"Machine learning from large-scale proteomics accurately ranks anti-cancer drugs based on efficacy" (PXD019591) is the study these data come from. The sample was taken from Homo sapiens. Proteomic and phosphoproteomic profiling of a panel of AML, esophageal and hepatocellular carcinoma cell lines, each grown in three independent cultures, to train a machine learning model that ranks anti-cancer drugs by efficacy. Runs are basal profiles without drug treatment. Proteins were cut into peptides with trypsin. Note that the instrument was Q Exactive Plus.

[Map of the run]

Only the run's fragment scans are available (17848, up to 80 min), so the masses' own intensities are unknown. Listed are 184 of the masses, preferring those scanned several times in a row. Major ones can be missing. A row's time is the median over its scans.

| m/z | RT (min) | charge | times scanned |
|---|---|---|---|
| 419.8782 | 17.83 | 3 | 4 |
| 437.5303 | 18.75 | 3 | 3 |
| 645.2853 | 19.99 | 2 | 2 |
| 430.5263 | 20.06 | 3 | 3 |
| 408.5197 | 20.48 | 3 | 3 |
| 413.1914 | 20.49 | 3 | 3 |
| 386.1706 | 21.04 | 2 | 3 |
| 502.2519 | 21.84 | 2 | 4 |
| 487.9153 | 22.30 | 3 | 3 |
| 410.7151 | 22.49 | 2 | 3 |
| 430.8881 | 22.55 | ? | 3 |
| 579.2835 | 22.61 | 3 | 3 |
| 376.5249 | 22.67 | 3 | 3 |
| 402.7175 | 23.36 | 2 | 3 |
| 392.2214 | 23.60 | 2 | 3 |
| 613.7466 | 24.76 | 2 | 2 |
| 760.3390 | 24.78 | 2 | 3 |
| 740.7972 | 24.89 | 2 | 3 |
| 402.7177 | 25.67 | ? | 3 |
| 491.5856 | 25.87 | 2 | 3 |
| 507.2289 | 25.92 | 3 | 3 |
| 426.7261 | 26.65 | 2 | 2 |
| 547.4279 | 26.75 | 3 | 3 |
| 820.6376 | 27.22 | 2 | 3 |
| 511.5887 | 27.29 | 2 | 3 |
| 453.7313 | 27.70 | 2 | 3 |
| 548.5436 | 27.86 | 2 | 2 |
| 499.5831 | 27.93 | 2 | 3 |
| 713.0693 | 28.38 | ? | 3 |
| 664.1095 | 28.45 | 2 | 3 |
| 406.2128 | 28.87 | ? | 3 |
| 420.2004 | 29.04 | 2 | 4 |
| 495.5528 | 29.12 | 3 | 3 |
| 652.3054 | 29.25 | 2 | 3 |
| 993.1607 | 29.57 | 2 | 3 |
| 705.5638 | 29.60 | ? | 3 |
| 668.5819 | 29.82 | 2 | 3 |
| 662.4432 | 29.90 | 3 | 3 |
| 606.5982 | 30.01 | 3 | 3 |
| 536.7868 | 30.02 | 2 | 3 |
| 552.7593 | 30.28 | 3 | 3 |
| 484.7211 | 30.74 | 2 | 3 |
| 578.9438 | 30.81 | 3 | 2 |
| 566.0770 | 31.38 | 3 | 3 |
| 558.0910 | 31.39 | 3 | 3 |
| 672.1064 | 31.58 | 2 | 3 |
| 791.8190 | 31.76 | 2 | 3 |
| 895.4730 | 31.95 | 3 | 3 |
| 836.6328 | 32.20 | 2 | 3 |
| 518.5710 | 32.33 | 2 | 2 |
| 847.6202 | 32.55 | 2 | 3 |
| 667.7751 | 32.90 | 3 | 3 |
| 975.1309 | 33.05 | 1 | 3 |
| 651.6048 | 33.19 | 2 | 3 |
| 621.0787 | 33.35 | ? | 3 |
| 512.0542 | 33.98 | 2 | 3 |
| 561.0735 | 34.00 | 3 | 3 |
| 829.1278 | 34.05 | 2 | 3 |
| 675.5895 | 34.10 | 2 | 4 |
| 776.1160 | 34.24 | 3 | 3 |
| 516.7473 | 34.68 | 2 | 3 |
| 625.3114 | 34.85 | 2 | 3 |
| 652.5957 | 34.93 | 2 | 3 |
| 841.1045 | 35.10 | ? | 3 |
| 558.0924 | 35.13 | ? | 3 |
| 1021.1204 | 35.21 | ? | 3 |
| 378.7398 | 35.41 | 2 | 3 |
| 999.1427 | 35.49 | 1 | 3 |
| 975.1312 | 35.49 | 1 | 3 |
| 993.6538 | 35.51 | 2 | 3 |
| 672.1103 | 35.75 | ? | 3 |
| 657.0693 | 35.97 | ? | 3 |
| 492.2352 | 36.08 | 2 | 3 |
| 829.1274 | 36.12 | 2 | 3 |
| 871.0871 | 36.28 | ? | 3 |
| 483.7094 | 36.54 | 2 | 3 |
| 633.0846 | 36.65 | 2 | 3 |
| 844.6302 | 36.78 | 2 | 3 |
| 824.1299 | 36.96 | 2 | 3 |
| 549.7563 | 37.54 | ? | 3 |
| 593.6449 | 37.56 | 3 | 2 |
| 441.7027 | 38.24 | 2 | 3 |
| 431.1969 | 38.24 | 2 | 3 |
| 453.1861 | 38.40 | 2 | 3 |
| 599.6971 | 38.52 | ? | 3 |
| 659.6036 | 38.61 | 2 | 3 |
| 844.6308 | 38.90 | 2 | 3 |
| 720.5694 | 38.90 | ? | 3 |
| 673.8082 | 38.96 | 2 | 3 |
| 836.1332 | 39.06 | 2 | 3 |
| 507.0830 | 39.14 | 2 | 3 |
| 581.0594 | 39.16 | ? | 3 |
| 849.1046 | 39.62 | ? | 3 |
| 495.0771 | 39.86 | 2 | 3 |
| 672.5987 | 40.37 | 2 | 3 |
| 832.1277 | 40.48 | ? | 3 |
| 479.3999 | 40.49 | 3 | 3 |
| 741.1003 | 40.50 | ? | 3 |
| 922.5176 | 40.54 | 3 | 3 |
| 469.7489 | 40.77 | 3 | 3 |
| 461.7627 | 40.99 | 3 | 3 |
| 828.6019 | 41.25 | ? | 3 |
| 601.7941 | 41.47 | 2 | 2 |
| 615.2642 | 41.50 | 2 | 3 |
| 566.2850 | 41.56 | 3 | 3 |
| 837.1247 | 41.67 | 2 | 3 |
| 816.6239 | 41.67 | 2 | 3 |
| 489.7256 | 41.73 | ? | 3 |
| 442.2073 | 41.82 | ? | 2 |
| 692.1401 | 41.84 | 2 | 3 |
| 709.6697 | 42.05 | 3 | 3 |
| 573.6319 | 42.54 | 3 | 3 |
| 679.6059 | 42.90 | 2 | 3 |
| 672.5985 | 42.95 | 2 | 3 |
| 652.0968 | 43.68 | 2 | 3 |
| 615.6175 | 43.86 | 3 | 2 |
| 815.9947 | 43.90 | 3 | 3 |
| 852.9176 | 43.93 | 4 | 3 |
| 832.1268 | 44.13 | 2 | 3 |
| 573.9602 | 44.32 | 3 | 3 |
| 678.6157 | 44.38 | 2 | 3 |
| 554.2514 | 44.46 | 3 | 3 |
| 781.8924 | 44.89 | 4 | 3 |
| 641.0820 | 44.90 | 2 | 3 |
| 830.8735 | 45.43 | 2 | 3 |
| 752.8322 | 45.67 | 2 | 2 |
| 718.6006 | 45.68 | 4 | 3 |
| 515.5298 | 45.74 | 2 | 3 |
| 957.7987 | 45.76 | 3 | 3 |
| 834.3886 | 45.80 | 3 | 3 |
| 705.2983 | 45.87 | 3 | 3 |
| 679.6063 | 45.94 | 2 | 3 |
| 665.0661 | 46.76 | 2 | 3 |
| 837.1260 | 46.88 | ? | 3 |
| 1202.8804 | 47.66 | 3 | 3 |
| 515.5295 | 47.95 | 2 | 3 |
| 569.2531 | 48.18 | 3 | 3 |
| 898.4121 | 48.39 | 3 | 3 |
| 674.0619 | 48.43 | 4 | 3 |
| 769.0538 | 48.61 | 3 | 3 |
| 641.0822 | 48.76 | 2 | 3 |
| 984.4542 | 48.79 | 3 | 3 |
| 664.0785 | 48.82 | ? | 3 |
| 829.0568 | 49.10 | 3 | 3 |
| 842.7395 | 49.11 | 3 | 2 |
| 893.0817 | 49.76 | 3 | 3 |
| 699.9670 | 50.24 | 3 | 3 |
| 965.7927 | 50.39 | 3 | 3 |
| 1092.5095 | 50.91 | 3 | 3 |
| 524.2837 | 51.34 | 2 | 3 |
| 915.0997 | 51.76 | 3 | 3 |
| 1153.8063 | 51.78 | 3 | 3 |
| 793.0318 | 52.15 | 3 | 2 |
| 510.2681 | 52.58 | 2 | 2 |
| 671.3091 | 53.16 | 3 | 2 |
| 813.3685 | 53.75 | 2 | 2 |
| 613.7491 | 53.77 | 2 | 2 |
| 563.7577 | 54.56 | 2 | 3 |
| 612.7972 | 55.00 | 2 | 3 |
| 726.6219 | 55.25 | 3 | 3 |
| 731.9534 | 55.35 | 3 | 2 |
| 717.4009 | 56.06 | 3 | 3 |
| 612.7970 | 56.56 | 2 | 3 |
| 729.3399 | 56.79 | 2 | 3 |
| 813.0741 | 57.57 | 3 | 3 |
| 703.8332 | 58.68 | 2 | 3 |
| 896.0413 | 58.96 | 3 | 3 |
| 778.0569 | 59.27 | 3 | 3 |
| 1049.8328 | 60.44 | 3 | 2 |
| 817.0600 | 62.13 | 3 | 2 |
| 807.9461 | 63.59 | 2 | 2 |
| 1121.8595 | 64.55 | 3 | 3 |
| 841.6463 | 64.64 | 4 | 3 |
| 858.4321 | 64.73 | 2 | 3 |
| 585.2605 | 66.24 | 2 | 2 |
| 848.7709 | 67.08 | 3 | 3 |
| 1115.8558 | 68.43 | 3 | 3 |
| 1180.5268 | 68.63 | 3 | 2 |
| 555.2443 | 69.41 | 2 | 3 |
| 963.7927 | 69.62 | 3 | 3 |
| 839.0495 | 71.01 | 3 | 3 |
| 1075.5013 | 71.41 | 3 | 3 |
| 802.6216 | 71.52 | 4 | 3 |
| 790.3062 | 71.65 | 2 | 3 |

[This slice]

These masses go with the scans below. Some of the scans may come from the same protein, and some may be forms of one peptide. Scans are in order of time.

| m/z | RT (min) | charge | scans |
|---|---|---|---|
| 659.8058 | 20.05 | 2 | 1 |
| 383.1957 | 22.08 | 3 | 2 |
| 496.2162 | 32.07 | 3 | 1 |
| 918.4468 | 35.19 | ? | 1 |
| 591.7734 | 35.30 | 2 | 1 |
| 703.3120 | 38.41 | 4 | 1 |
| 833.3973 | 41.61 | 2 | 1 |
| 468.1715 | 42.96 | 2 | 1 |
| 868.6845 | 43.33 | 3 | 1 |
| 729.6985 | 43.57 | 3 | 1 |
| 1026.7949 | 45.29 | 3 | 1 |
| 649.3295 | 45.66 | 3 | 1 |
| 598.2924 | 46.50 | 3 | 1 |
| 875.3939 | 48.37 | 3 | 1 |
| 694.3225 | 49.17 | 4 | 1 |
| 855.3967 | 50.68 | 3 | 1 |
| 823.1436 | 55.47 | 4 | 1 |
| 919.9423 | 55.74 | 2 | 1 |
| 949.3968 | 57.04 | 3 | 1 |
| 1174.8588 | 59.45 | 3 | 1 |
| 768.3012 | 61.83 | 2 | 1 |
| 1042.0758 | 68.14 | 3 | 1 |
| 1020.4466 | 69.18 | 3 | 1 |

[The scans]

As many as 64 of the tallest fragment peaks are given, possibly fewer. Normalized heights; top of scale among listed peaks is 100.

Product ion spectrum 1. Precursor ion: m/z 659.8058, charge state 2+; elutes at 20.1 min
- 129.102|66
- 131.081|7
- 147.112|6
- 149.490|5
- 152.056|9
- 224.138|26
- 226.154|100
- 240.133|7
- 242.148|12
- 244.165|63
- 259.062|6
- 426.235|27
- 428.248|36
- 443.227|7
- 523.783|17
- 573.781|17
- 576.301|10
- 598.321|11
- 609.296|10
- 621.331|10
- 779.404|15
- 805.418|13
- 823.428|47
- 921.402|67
Peak identities:
mz,ion
147.112,y1
921.402,y7
226.154,b2
598.321,b6
129.102,y1-H2O
823.428,y7-H3PO4
Match: KPDGTVLLS(ph)T(ph)K (confidence 0.80) or KPDGT(ph)VLLST(ph)K (confidence 0.05)

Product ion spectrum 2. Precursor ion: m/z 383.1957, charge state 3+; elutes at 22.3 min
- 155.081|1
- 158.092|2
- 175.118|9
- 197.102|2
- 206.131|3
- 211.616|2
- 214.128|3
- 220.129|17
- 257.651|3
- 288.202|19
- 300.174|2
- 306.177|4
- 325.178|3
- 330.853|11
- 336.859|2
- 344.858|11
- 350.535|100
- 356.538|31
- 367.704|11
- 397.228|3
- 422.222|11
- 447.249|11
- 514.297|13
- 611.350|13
Peak identities:
mz,ion
175.118,y1
288.202,y2
514.297,y4
257.651,y4^2+
611.350,y5
306.177,y5^2+
214.128,b2
158.092,y1-NH3
447.249,y8-H3PO4^2+
197.102,b2-NH3
220.129,b4-H3PO4^2+
350.535,precursor-H3PO4^3+
Match: RGS(ph)RPPEIR (confidence 0.99)

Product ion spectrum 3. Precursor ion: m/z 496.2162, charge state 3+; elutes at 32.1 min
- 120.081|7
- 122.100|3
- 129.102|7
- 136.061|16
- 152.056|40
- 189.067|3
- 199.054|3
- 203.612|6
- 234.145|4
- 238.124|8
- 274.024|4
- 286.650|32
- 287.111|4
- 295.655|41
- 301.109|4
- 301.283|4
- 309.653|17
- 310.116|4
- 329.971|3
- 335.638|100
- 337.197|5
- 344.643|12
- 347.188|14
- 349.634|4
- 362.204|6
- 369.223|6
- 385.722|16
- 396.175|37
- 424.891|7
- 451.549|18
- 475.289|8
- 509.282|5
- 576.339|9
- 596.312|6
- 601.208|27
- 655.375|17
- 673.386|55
Peak identities:
mz,ion
234.145,y2
362.204,y3
475.289,y4
576.339,y5
673.386,y6
337.197,y6^2+
385.722,y7^2+
129.102,y1-H2O
655.375,y6-H2O
310.116,b5-H3PO4^2+
Match: ERS(ph)PS(ph)PPTIQSK (confidence 0.99)

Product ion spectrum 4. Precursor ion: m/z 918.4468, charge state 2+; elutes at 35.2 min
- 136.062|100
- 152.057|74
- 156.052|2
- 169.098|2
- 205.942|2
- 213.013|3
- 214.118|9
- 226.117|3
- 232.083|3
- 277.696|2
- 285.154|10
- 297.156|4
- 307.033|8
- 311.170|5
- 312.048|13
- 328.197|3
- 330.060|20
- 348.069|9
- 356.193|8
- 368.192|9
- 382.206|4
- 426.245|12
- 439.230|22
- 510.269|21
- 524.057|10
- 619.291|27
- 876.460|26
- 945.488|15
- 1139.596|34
Peak identities:
mz,ion
426.245,y4
876.460,y9
619.291,y12^2+
214.118,b3
285.154,b4
356.193,b5
945.488,y10-H3PO4
1139.596,y12-H3PO4
510.269,b7-H2O
328.197,a5
226.117,int GPA
297.156,int PAQ
Match: AAAAAATAPPS(ph)PGPAQPGPR (confidence 0.90)

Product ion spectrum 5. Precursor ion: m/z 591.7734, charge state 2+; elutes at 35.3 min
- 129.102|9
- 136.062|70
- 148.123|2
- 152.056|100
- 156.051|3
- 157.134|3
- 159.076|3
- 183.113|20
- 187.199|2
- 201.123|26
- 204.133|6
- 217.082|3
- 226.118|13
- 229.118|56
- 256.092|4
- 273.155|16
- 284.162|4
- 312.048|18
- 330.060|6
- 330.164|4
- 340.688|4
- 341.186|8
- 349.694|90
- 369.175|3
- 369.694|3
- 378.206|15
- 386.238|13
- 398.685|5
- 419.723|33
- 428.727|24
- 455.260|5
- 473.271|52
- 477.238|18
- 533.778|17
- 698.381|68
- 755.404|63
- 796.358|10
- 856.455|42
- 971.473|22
Peak identities:
mz,ion
204.133,y2
796.358,y7
398.685,y7^2+
229.118,b2
330.164,b3
129.102,y1-H2O
273.155,y3-H3PO4
386.238,y4-H3PO4
473.271,y5-H3PO4
698.381,y7-H3PO4
349.694,y7-H3PO4^2+
755.404,y8-H3PO4
378.206,y8-H3PO4^2+
856.455,y9-H3PO4
428.727,y9-H3PO4^2+
971.473,y10-H3PO4
369.175,b4-H2O
201.123,a2
159.076,int TG
217.082,int DT
226.118,int PQ
Match: LDTGPQSLS(ph)GK (confidence 0.95)

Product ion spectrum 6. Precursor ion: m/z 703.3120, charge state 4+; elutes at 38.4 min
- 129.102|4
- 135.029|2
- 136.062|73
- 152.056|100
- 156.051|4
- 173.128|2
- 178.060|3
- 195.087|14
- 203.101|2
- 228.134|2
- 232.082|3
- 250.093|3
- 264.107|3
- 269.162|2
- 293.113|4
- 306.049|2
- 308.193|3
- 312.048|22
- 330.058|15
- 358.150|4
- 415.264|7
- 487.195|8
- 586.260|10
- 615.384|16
Peak identities:
mz,ion
195.087,b2
358.150,b3
487.195,b4
586.260,b5
129.102,y1-H2O
415.264,y4-H3PO4
615.384,y6-H3PO4
308.193,y6-H3PO4^2+
Match: GHYEVTGS(ph)DDETGKLQGSGVSLAS(ph)KK (confidence 0.15) or GHYEVTGSDDETGKLQGS(ph)GVSLAS(ph)KK (confidence 0.15) or GHYEVT(ph)GSDDETGKLQGSGVSLAS(ph)KK (confidence 0.10) or GHYEVTGSDDET(ph)GKLQGSGVSLAS(ph)KK (confidence 0.05)

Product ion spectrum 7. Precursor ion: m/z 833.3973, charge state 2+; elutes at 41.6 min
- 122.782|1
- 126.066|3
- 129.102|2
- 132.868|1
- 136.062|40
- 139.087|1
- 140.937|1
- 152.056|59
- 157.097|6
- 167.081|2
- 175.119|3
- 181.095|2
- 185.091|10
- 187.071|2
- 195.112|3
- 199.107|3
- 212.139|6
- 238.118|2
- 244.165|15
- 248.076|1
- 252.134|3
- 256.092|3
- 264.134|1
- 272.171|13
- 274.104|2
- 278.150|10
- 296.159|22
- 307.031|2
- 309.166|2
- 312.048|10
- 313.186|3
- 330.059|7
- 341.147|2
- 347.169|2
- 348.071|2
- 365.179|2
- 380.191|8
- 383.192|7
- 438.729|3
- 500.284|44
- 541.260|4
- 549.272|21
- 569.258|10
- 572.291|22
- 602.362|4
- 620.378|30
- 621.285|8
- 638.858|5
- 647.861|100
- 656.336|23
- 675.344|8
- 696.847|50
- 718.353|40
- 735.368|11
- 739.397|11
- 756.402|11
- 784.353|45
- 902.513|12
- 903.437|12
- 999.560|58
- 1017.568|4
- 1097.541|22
Peak identities:
mz,ion
244.165,y2
718.353,y6
903.437,y8
1097.541,y10
549.272,y10^2+
696.847,y13^2+
187.071,b2
274.104,b3
569.258,b6
129.102,y1-H2O
313.186,y3-H3PO4
620.378,y6-H3PO4
902.513,y9-H3PO4
999.560,y10-H3PO4
500.284,y10-H3PO4^2+
647.861,y13-H3PO4^2+
256.092,b3-H2O
541.260,a6
157.097,int SP-CO
167.081,int SP-H2O
181.095,int PT-H2O
185.091,int SP
195.112,int PP
199.107,int PT
252.134,int PPG
278.150,int PPT-H2O
296.159,int PPT
380.191,int PPGQ
383.192,int SPPT
Match: GESPPTPPGQPPIS(ph)PK (confidence 0.99)

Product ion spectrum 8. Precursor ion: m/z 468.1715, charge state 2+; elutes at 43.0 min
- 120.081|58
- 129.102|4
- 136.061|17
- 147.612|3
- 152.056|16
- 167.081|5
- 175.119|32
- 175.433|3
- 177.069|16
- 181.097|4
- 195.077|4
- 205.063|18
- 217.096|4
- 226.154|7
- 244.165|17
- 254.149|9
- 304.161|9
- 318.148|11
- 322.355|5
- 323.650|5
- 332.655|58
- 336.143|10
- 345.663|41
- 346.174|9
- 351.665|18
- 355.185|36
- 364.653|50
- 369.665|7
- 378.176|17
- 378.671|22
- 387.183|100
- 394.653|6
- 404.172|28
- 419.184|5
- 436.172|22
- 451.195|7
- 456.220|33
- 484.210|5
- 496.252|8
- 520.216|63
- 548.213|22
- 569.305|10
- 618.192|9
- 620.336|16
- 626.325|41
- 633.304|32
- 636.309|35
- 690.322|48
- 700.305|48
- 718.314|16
Peak identities:
mz,ion
175.119,y1
304.161,y2
451.195,y3
618.192,y4
394.653,y6^2+
205.063,b2
318.148,b3
520.216,y4-H3PO4
633.304,y5-H3PO4
690.322,y6-H3PO4
345.663,y6-H3PO4^2+
254.149,b3-CH4SO
177.069,a2
419.184,precursor-H3PO4^2+
436.172,precursor-CH4SO^2+
Match: M(ox)GLS(ph)M(ox)ER (confidence 0.99)

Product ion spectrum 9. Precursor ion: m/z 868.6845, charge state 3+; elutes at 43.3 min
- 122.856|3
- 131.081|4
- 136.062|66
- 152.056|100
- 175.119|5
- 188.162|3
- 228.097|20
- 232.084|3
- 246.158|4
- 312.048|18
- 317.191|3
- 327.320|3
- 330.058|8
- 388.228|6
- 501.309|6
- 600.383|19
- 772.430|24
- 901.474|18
Peak identities:
mz,ion
175.119,y1
246.158,y2
317.191,y3
388.228,y4
501.309,y5
600.383,y6
772.430,y8
901.474,y9
228.097,b3-H3PO4
131.081,a2
Match: SAS(ph)TES(ph)GFHNHTDTAEGDVIAAAR (confidence 0.15) or SAS(ph)TESGFHNHT(ph)DTAEGDVIAAAR (confidence 0.15) or S(ph)ASTES(ph)GFHNHTDTAEGDVIAAAR (confidence 0.10) or S(ph)ASTESGFHNHT(ph)DTAEGDVIAAAR (confidence 0.10)

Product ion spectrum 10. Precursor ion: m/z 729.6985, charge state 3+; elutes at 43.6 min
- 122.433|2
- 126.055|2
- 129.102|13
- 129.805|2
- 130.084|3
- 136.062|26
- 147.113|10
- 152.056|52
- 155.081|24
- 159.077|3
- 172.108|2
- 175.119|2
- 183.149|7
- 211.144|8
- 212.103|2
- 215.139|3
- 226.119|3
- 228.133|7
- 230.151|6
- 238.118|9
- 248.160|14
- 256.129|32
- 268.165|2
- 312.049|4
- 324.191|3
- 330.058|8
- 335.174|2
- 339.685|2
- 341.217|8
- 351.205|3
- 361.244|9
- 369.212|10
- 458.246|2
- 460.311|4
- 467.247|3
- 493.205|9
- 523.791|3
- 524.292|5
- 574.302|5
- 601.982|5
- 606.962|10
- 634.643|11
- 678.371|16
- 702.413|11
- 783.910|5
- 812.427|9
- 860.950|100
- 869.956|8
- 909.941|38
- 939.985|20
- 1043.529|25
Peak identities: -
Match: no confident match

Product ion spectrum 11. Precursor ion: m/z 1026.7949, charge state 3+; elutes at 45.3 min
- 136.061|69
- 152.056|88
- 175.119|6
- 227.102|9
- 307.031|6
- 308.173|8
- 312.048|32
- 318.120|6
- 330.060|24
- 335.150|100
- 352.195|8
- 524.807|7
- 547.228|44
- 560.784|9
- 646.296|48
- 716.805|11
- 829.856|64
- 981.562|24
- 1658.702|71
Peak identities:
mz,ion
175.119,y1
335.150,y2
547.228,y4
646.296,y5
716.805,y12^2+
1658.702,y14
829.856,y14^2+
352.195,b3
318.120,y2-NH3
227.102,int PE
Match: LTHS(ph)LSTSDITAIPEKENEGNDVPDC(cam)R (confidence 0.25) or LTHSLS(ph)TSDITAIPEKENEGNDVPDC(cam)R (confidence 0.20) or LTHSLSTS(ph)DITAIPEKENEGNDVPDC(cam)R (confidence 0.20) or LTHSLST(ph)SDITAIPEKENEGNDVPDC(cam)R (confidence 0.10)

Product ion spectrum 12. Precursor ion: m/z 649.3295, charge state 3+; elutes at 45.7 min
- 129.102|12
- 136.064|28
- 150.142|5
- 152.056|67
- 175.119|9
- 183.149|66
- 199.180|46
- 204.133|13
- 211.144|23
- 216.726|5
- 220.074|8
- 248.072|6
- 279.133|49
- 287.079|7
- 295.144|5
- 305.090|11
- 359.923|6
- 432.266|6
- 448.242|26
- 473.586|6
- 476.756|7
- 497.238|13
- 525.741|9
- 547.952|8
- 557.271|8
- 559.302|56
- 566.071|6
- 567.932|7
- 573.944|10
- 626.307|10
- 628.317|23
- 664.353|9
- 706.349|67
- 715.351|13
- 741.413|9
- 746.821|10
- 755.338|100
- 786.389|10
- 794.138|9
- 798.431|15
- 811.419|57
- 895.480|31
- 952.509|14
Peak identities: -
Match: no reliable match

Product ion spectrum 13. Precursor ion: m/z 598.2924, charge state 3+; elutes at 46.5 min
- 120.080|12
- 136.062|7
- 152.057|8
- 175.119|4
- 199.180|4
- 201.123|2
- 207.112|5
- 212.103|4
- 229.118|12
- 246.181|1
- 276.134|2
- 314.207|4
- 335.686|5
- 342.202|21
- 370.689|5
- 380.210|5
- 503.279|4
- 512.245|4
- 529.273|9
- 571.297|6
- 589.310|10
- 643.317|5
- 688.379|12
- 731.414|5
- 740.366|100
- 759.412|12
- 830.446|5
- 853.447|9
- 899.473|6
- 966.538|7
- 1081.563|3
Peak identities:
mz,ion
246.181,y2
589.310,b5
688.379,b6
759.412,b7
380.210,b7^2+
830.446,b8
503.279,y5-H3PO4
571.297,b5-H2O
335.686,b6-H2O^2+
899.473,b9-H2O
731.414,a7
120.080,immonium F
Match: SRPFTVAASFQSTS(ph)VK (confidence 0.40) or SRPFTVAASFQS(ph)TSVK (confidence 0.30) or SRPFTVAASFQST(ph)SVK (confidence 0.10) or SRPFTVAAS(ph)FQSTSVK (confidence 0.10)

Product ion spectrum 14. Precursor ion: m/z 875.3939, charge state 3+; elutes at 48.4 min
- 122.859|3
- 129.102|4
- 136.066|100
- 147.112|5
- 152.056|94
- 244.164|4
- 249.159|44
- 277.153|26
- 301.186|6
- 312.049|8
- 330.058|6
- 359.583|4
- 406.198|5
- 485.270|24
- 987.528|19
Peak identities:
mz,ion
147.112,y1
244.164,y2
301.186,y3
485.270,y5
277.153,b2
406.198,b3
129.102,y1-H2O
249.159,a2
Match: YLEASYGLGQGSSKPAS(ph)PVS(ph)PSGPK (confidence 0.40) or YLEASYGLGQGSS(ph)KPAS(ph)PVSPSGPK (confidence 0.10) or YLEASYGLGQGSS(ph)KPASPVS(ph)PSGPK (confidence 0.10) or YLEAS(ph)YGLGQGSSKPAS(ph)PVSPSGPK (confidence 0.05)

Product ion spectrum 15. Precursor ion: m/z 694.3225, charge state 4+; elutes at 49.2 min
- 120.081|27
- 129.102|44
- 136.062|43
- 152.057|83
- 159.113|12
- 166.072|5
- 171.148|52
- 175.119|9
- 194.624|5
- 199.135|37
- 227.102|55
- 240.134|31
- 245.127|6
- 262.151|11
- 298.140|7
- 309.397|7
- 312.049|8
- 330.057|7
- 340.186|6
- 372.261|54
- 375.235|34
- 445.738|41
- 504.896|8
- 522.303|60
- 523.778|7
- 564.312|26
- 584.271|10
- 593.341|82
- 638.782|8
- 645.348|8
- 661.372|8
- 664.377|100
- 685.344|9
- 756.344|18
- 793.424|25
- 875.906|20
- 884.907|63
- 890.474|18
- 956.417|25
Peak identities:
mz,ion
175.119,y1
262.151,y2
375.235,y3
522.303,y4
593.341,y5
664.377,y6
793.424,y7
890.474,y8
445.738,y8^2+
245.127,y2-NH3
240.134,b2-H2O
227.102,int PE
298.140,int PEA
340.186,int PEL
120.081,immonium F
Match: EKPELS(ph)EPSHLNGPSSDPEAAFLSR (confidence 0.45) or EKPELSEPS(ph)HLNGPSSDPEAAFLSR (confidence 0.20) or EKPELSEPSHLNGPS(ph)SDPEAAFLSR (confidence 0.15) or EKPELSEPSHLNGPSS(ph)DPEAAFLSR (confidence 0.10)

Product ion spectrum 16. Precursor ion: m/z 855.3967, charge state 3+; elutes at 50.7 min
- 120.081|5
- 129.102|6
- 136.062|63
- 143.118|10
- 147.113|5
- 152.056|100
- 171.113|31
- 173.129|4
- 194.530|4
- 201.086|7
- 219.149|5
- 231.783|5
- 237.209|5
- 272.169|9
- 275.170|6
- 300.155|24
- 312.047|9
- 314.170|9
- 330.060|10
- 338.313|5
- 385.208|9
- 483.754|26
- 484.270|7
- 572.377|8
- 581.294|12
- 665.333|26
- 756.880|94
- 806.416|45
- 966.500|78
Peak identities:
mz,ion
147.113,y1
275.170,y3
966.500,y10
483.754,y10^2+
171.113,b2
300.155,b3
129.102,y1-H2O
143.118,a2
314.170,int AEL
385.208,int AELA
Match: VAELALSLSSTS(ph)DDEPPSSVSHGAK (confidence 0.20) or VAELALS(ph)LSSTSDDEPPSSVSHGAK (confidence 0.20) or VAELALSLSS(ph)TSDDEPPSSVSHGAK (confidence 0.20) or VAELALSLS(ph)STSDDEPPSSVSHGAK (confidence 0.20)

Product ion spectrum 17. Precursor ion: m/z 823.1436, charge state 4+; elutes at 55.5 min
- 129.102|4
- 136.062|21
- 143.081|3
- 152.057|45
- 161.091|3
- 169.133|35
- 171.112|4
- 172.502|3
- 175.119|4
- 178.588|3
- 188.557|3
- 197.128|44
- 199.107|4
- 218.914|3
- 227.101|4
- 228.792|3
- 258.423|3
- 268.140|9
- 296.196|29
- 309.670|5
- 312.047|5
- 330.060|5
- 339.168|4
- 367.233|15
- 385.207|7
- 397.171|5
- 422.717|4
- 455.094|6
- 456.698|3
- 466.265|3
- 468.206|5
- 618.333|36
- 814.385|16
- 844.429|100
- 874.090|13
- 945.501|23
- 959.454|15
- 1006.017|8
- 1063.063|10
Peak identities:
mz,ion
175.119,y1
618.333,y5
309.670,y5^2+
844.429,y7
422.717,y7^2+
959.454,y8
466.265,b5-H3PO4
296.196,int PVV
367.233,int PVVA
Match: TS(ph)PVVAPTSEPSS(ph)PLHTQLLKDPEPAFQR (confidence 0.15) or TSPVVAPTS(ph)EPSS(ph)PLHTQLLKDPEPAFQR (confidence 0.10) or TSPVVAPTSEPS(ph)S(ph)PLHTQLLKDPEPAFQR (confidence 0.05) or TSPVVAPT(ph)SEPSS(ph)PLHTQLLKDPEPAFQR (confidence 0.05)

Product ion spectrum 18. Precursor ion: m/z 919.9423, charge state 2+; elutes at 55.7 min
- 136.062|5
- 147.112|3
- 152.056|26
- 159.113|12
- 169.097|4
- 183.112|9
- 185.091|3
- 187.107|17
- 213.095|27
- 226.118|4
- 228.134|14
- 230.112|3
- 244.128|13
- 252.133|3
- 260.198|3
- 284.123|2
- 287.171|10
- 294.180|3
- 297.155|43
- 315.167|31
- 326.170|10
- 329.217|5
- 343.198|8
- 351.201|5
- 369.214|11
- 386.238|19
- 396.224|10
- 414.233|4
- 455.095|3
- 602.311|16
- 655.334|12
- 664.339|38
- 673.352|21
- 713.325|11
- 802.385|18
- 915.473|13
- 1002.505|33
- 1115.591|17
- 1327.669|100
Peak identities:
mz,ion
147.112,y1
260.198,y2
713.325,y13^2+
187.107,b2
343.198,b4
414.233,b5
329.217,y3-H3PO4
386.238,y4-H3PO4
602.311,y6-H3PO4
673.352,y7-H3PO4
802.385,y8-H3PO4
915.473,y9-H3PO4
1002.505,y10-H3PO4
1115.591,y11-H3PO4
1327.669,y13-H3PO4
664.339,y13-H3PO4^2+
169.097,b2-H2O
396.224,b5-H2O
159.113,a2
226.118,int GAP
228.134,int VGA
244.128,int SVG
284.123,int APD
315.167,int SVGA
326.170,int PDL
Match: VSVGAPDLSLEASEGS(ph)IK (confidence 0.95)

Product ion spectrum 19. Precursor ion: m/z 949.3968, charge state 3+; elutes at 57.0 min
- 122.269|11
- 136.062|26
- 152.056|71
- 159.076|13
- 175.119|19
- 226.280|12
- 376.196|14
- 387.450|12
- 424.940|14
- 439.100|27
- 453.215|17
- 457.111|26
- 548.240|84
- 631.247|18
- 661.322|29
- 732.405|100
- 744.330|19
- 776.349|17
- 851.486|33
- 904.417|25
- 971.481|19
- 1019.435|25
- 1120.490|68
Peak identities:
mz,ion
175.119,y1
376.196,y3
548.240,y5
661.322,y6
776.349,y7
904.417,y8
1019.435,y9
1120.490,y10
631.247,b7-H3PO4
744.330,b8-H3PO4
Match: S(ph)NSSMAALIAQSENNQTDQDLGDNSR (confidence 0.35) or SNSS(ph)MAALIAQSENNQTDQDLGDNSR (confidence 0.30) or SNS(ph)SMAALIAQSENNQTDQDLGDNSR (confidence 0.25)

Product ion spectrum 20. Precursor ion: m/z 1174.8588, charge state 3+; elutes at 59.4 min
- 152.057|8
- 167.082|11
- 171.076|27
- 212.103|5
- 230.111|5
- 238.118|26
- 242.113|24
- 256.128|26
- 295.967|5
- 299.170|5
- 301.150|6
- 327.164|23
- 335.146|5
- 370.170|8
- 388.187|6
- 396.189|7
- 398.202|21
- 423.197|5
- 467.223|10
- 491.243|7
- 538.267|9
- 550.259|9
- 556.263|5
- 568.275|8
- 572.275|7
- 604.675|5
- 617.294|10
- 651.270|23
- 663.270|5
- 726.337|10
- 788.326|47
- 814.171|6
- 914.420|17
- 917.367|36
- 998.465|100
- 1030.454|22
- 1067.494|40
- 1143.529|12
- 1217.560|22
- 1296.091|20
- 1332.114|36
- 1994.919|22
Peak identities:
mz,ion
335.146,y2
491.243,y4
651.270,y5
788.326,y6
917.367,y7
1030.454,y8
1143.529,y9
572.275,y9^2+
914.420,y17^2+
998.465,y19^2+
171.076,b2-H2O
242.113,b3-H2O
568.275,b7-H2O
726.337,b9-H2O
212.103,int SAA-H2O
230.111,int SAA
238.118,int APS-H2O
256.128,int APS
301.150,int SAAA
327.164,int APSA
398.202,int PSAAA
Match: STAPSAAASASASAAASS(ph)PAGGGAEALELLEHC(cam)GVC(cam)R (confidence 0.30) or S(ph)TAPSAAASASASAAASSPAGGGAEALELLEHC(cam)GVC(cam)R (confidence 0.10) or STAPSAAASASAS(ph)AAASSPAGGGAEALELLEHC(cam)GVC(cam)R (confidence 0.10) or STAPSAAASAS(ph)ASAAASSPAGGGAEALELLEHC(cam)GVC(cam)R (confidence 0.10)

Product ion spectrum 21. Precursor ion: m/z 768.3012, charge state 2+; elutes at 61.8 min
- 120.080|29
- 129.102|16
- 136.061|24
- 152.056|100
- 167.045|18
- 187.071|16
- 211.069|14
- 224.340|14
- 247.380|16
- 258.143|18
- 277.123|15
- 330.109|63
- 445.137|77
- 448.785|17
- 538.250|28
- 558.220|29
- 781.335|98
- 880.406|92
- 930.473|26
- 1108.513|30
Peak identities:
mz,ion
538.250,y4
781.335,y6
880.406,y7
1108.513,y9
129.102,y1-H2O
258.143,y2-H2O
330.109,b3-H3PO4
445.137,b4-H3PO4
558.220,b5-H3PO4
120.080,immonium F
Match: S(ph)MEDLVNEFDEK (confidence 0.90)

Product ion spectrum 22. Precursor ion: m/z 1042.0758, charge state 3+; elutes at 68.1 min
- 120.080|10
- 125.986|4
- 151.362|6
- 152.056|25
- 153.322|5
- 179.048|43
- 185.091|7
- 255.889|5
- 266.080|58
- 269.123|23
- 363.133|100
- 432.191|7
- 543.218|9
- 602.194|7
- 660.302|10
Peak identities:
mz,ion
179.048,y1
266.080,y2
363.133,y3
602.194,b4
185.091,int PS
269.123,int PGN
432.191,int PGNY
660.302,int PGNYVE
120.080,immonium F
Match: RY(ph)SDGWC(cam)EGVSSEGTGFFPGNYVEPSC(cam) (confidence 0.20) or RYSDGWC(cam)EGVSSEGTGFFPGNY(ph)VEPSC(cam) (confidence 0.10) or RYSDGWC(cam)EGVS(ph)SEGTGFFPGNYVEPSC(cam) (confidence 0.10) or RYSDGWC(cam)EGVSS(ph)EGTGFFPGNYVEPSC(cam) (confidence 0.10)

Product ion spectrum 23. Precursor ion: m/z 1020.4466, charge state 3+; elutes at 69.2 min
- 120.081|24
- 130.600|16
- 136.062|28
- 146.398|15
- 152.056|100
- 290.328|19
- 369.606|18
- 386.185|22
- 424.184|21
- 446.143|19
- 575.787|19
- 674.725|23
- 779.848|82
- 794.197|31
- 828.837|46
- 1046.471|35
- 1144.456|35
Peak identities:
mz,ion
1144.456,y11
828.837,y17^2+
386.185,b3
1046.471,y11-H3PO4
779.848,y17-H3PO4^2+
120.081,immonium F
Match: QAWMGPIC(cam)QLAFPGTGEASSGSTDAQS(ph)PK (confidence 0.55)

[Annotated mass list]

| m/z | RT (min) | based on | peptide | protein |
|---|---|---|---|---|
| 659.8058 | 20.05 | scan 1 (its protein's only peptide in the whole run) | KPDGTVLLS(ph)T(ph)K (site uncertain) | TIE1 (rests on one peptide) |
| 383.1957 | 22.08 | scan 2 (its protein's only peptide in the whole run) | RGS(ph)RPPEIR | RASGRP2 (rests on one peptide) |
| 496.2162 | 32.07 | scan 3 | ERS(ph)PS(ph)PPTIQSK | GSE1 |
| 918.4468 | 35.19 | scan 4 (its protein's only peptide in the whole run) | AAAAAATAPPS(ph)PGPAQPGPR | SAMD1 (rests on one peptide) |
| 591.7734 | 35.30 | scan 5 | LDTGPQSLS(ph)GK | GTF2F1 |
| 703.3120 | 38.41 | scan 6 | GHYEVTGS(ph)DDETGKLQGSGVSLAS(ph)KK (only a guess) | AHNAK, if the peptide is right |
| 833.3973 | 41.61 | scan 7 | GESPPTPPGQPPIS(ph)PK | INPP5D |
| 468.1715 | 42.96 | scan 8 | M(ox)GLS(ph)M(ox)ER | HNRNPM |
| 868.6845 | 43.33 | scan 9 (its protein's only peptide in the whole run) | SAS(ph)TES(ph)GFHNHTDTAEGDVIAAAR (only a guess) | APBA1, if the peptide is right (rests on one peptide) |
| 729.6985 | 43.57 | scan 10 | unknown | - |
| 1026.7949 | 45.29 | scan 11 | LTHS(ph)LSTSDITAIPEKENEGNDVPDC(cam)R (only a guess) | MDM4, if the peptide is right |
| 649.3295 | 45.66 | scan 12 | unknown | - |
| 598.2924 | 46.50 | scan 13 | SRPFTVAASFQSTS(ph)VK (site uncertain) | LIMA1 |
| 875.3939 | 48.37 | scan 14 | YLEASYGLGQGSSKPAS(ph)PVS(ph)PSGPK (only a guess) | SH2D3C, if the peptide is right |
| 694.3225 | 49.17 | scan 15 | EKPELS(ph)EPSHLNGPSSDPEAAFLSR (site uncertain) | WNK1 |
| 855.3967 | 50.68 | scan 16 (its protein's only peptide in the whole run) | VAELALSLSSTS(ph)DDEPPSSVSHGAK (only a guess) | CMTR1, if the peptide is right (rests on one peptide) |
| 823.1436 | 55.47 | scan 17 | TS(ph)PVVAPTSEPSS(ph)PLHTQLLKDPEPAFQR (only a guess) | SRGAP2, if the peptide is right |
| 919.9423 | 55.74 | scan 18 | VSVGAPDLSLEASEGS(ph)IK | AHNAK |
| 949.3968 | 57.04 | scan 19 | S(ph)NSSMAALIAQSENNQTDQDLGDNSR (site uncertain) | MLLT10 |
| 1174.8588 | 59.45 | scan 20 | STAPSAAASASASAAASS(ph)PAGGGAEALELLEHC(cam)GVC(cam)R (only a guess) | TRIM28, if the peptide is right |
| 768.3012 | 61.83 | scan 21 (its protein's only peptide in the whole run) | S(ph)MEDLVNEFDEK | FEZ1 (rests on one peptide) |
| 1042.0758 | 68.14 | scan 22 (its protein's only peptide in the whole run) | RY(ph)SDGWC(cam)EGVSSEGTGFFPGNYVEPSC(cam) (only a guess) | ABI3, if the peptide is right (rests on one peptide) |
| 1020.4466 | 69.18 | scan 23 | QAWMGPIC(cam)QLAFPGTGEASSGSTDAQS(ph)PK (uncertain) | DOK3, if the peptide is right |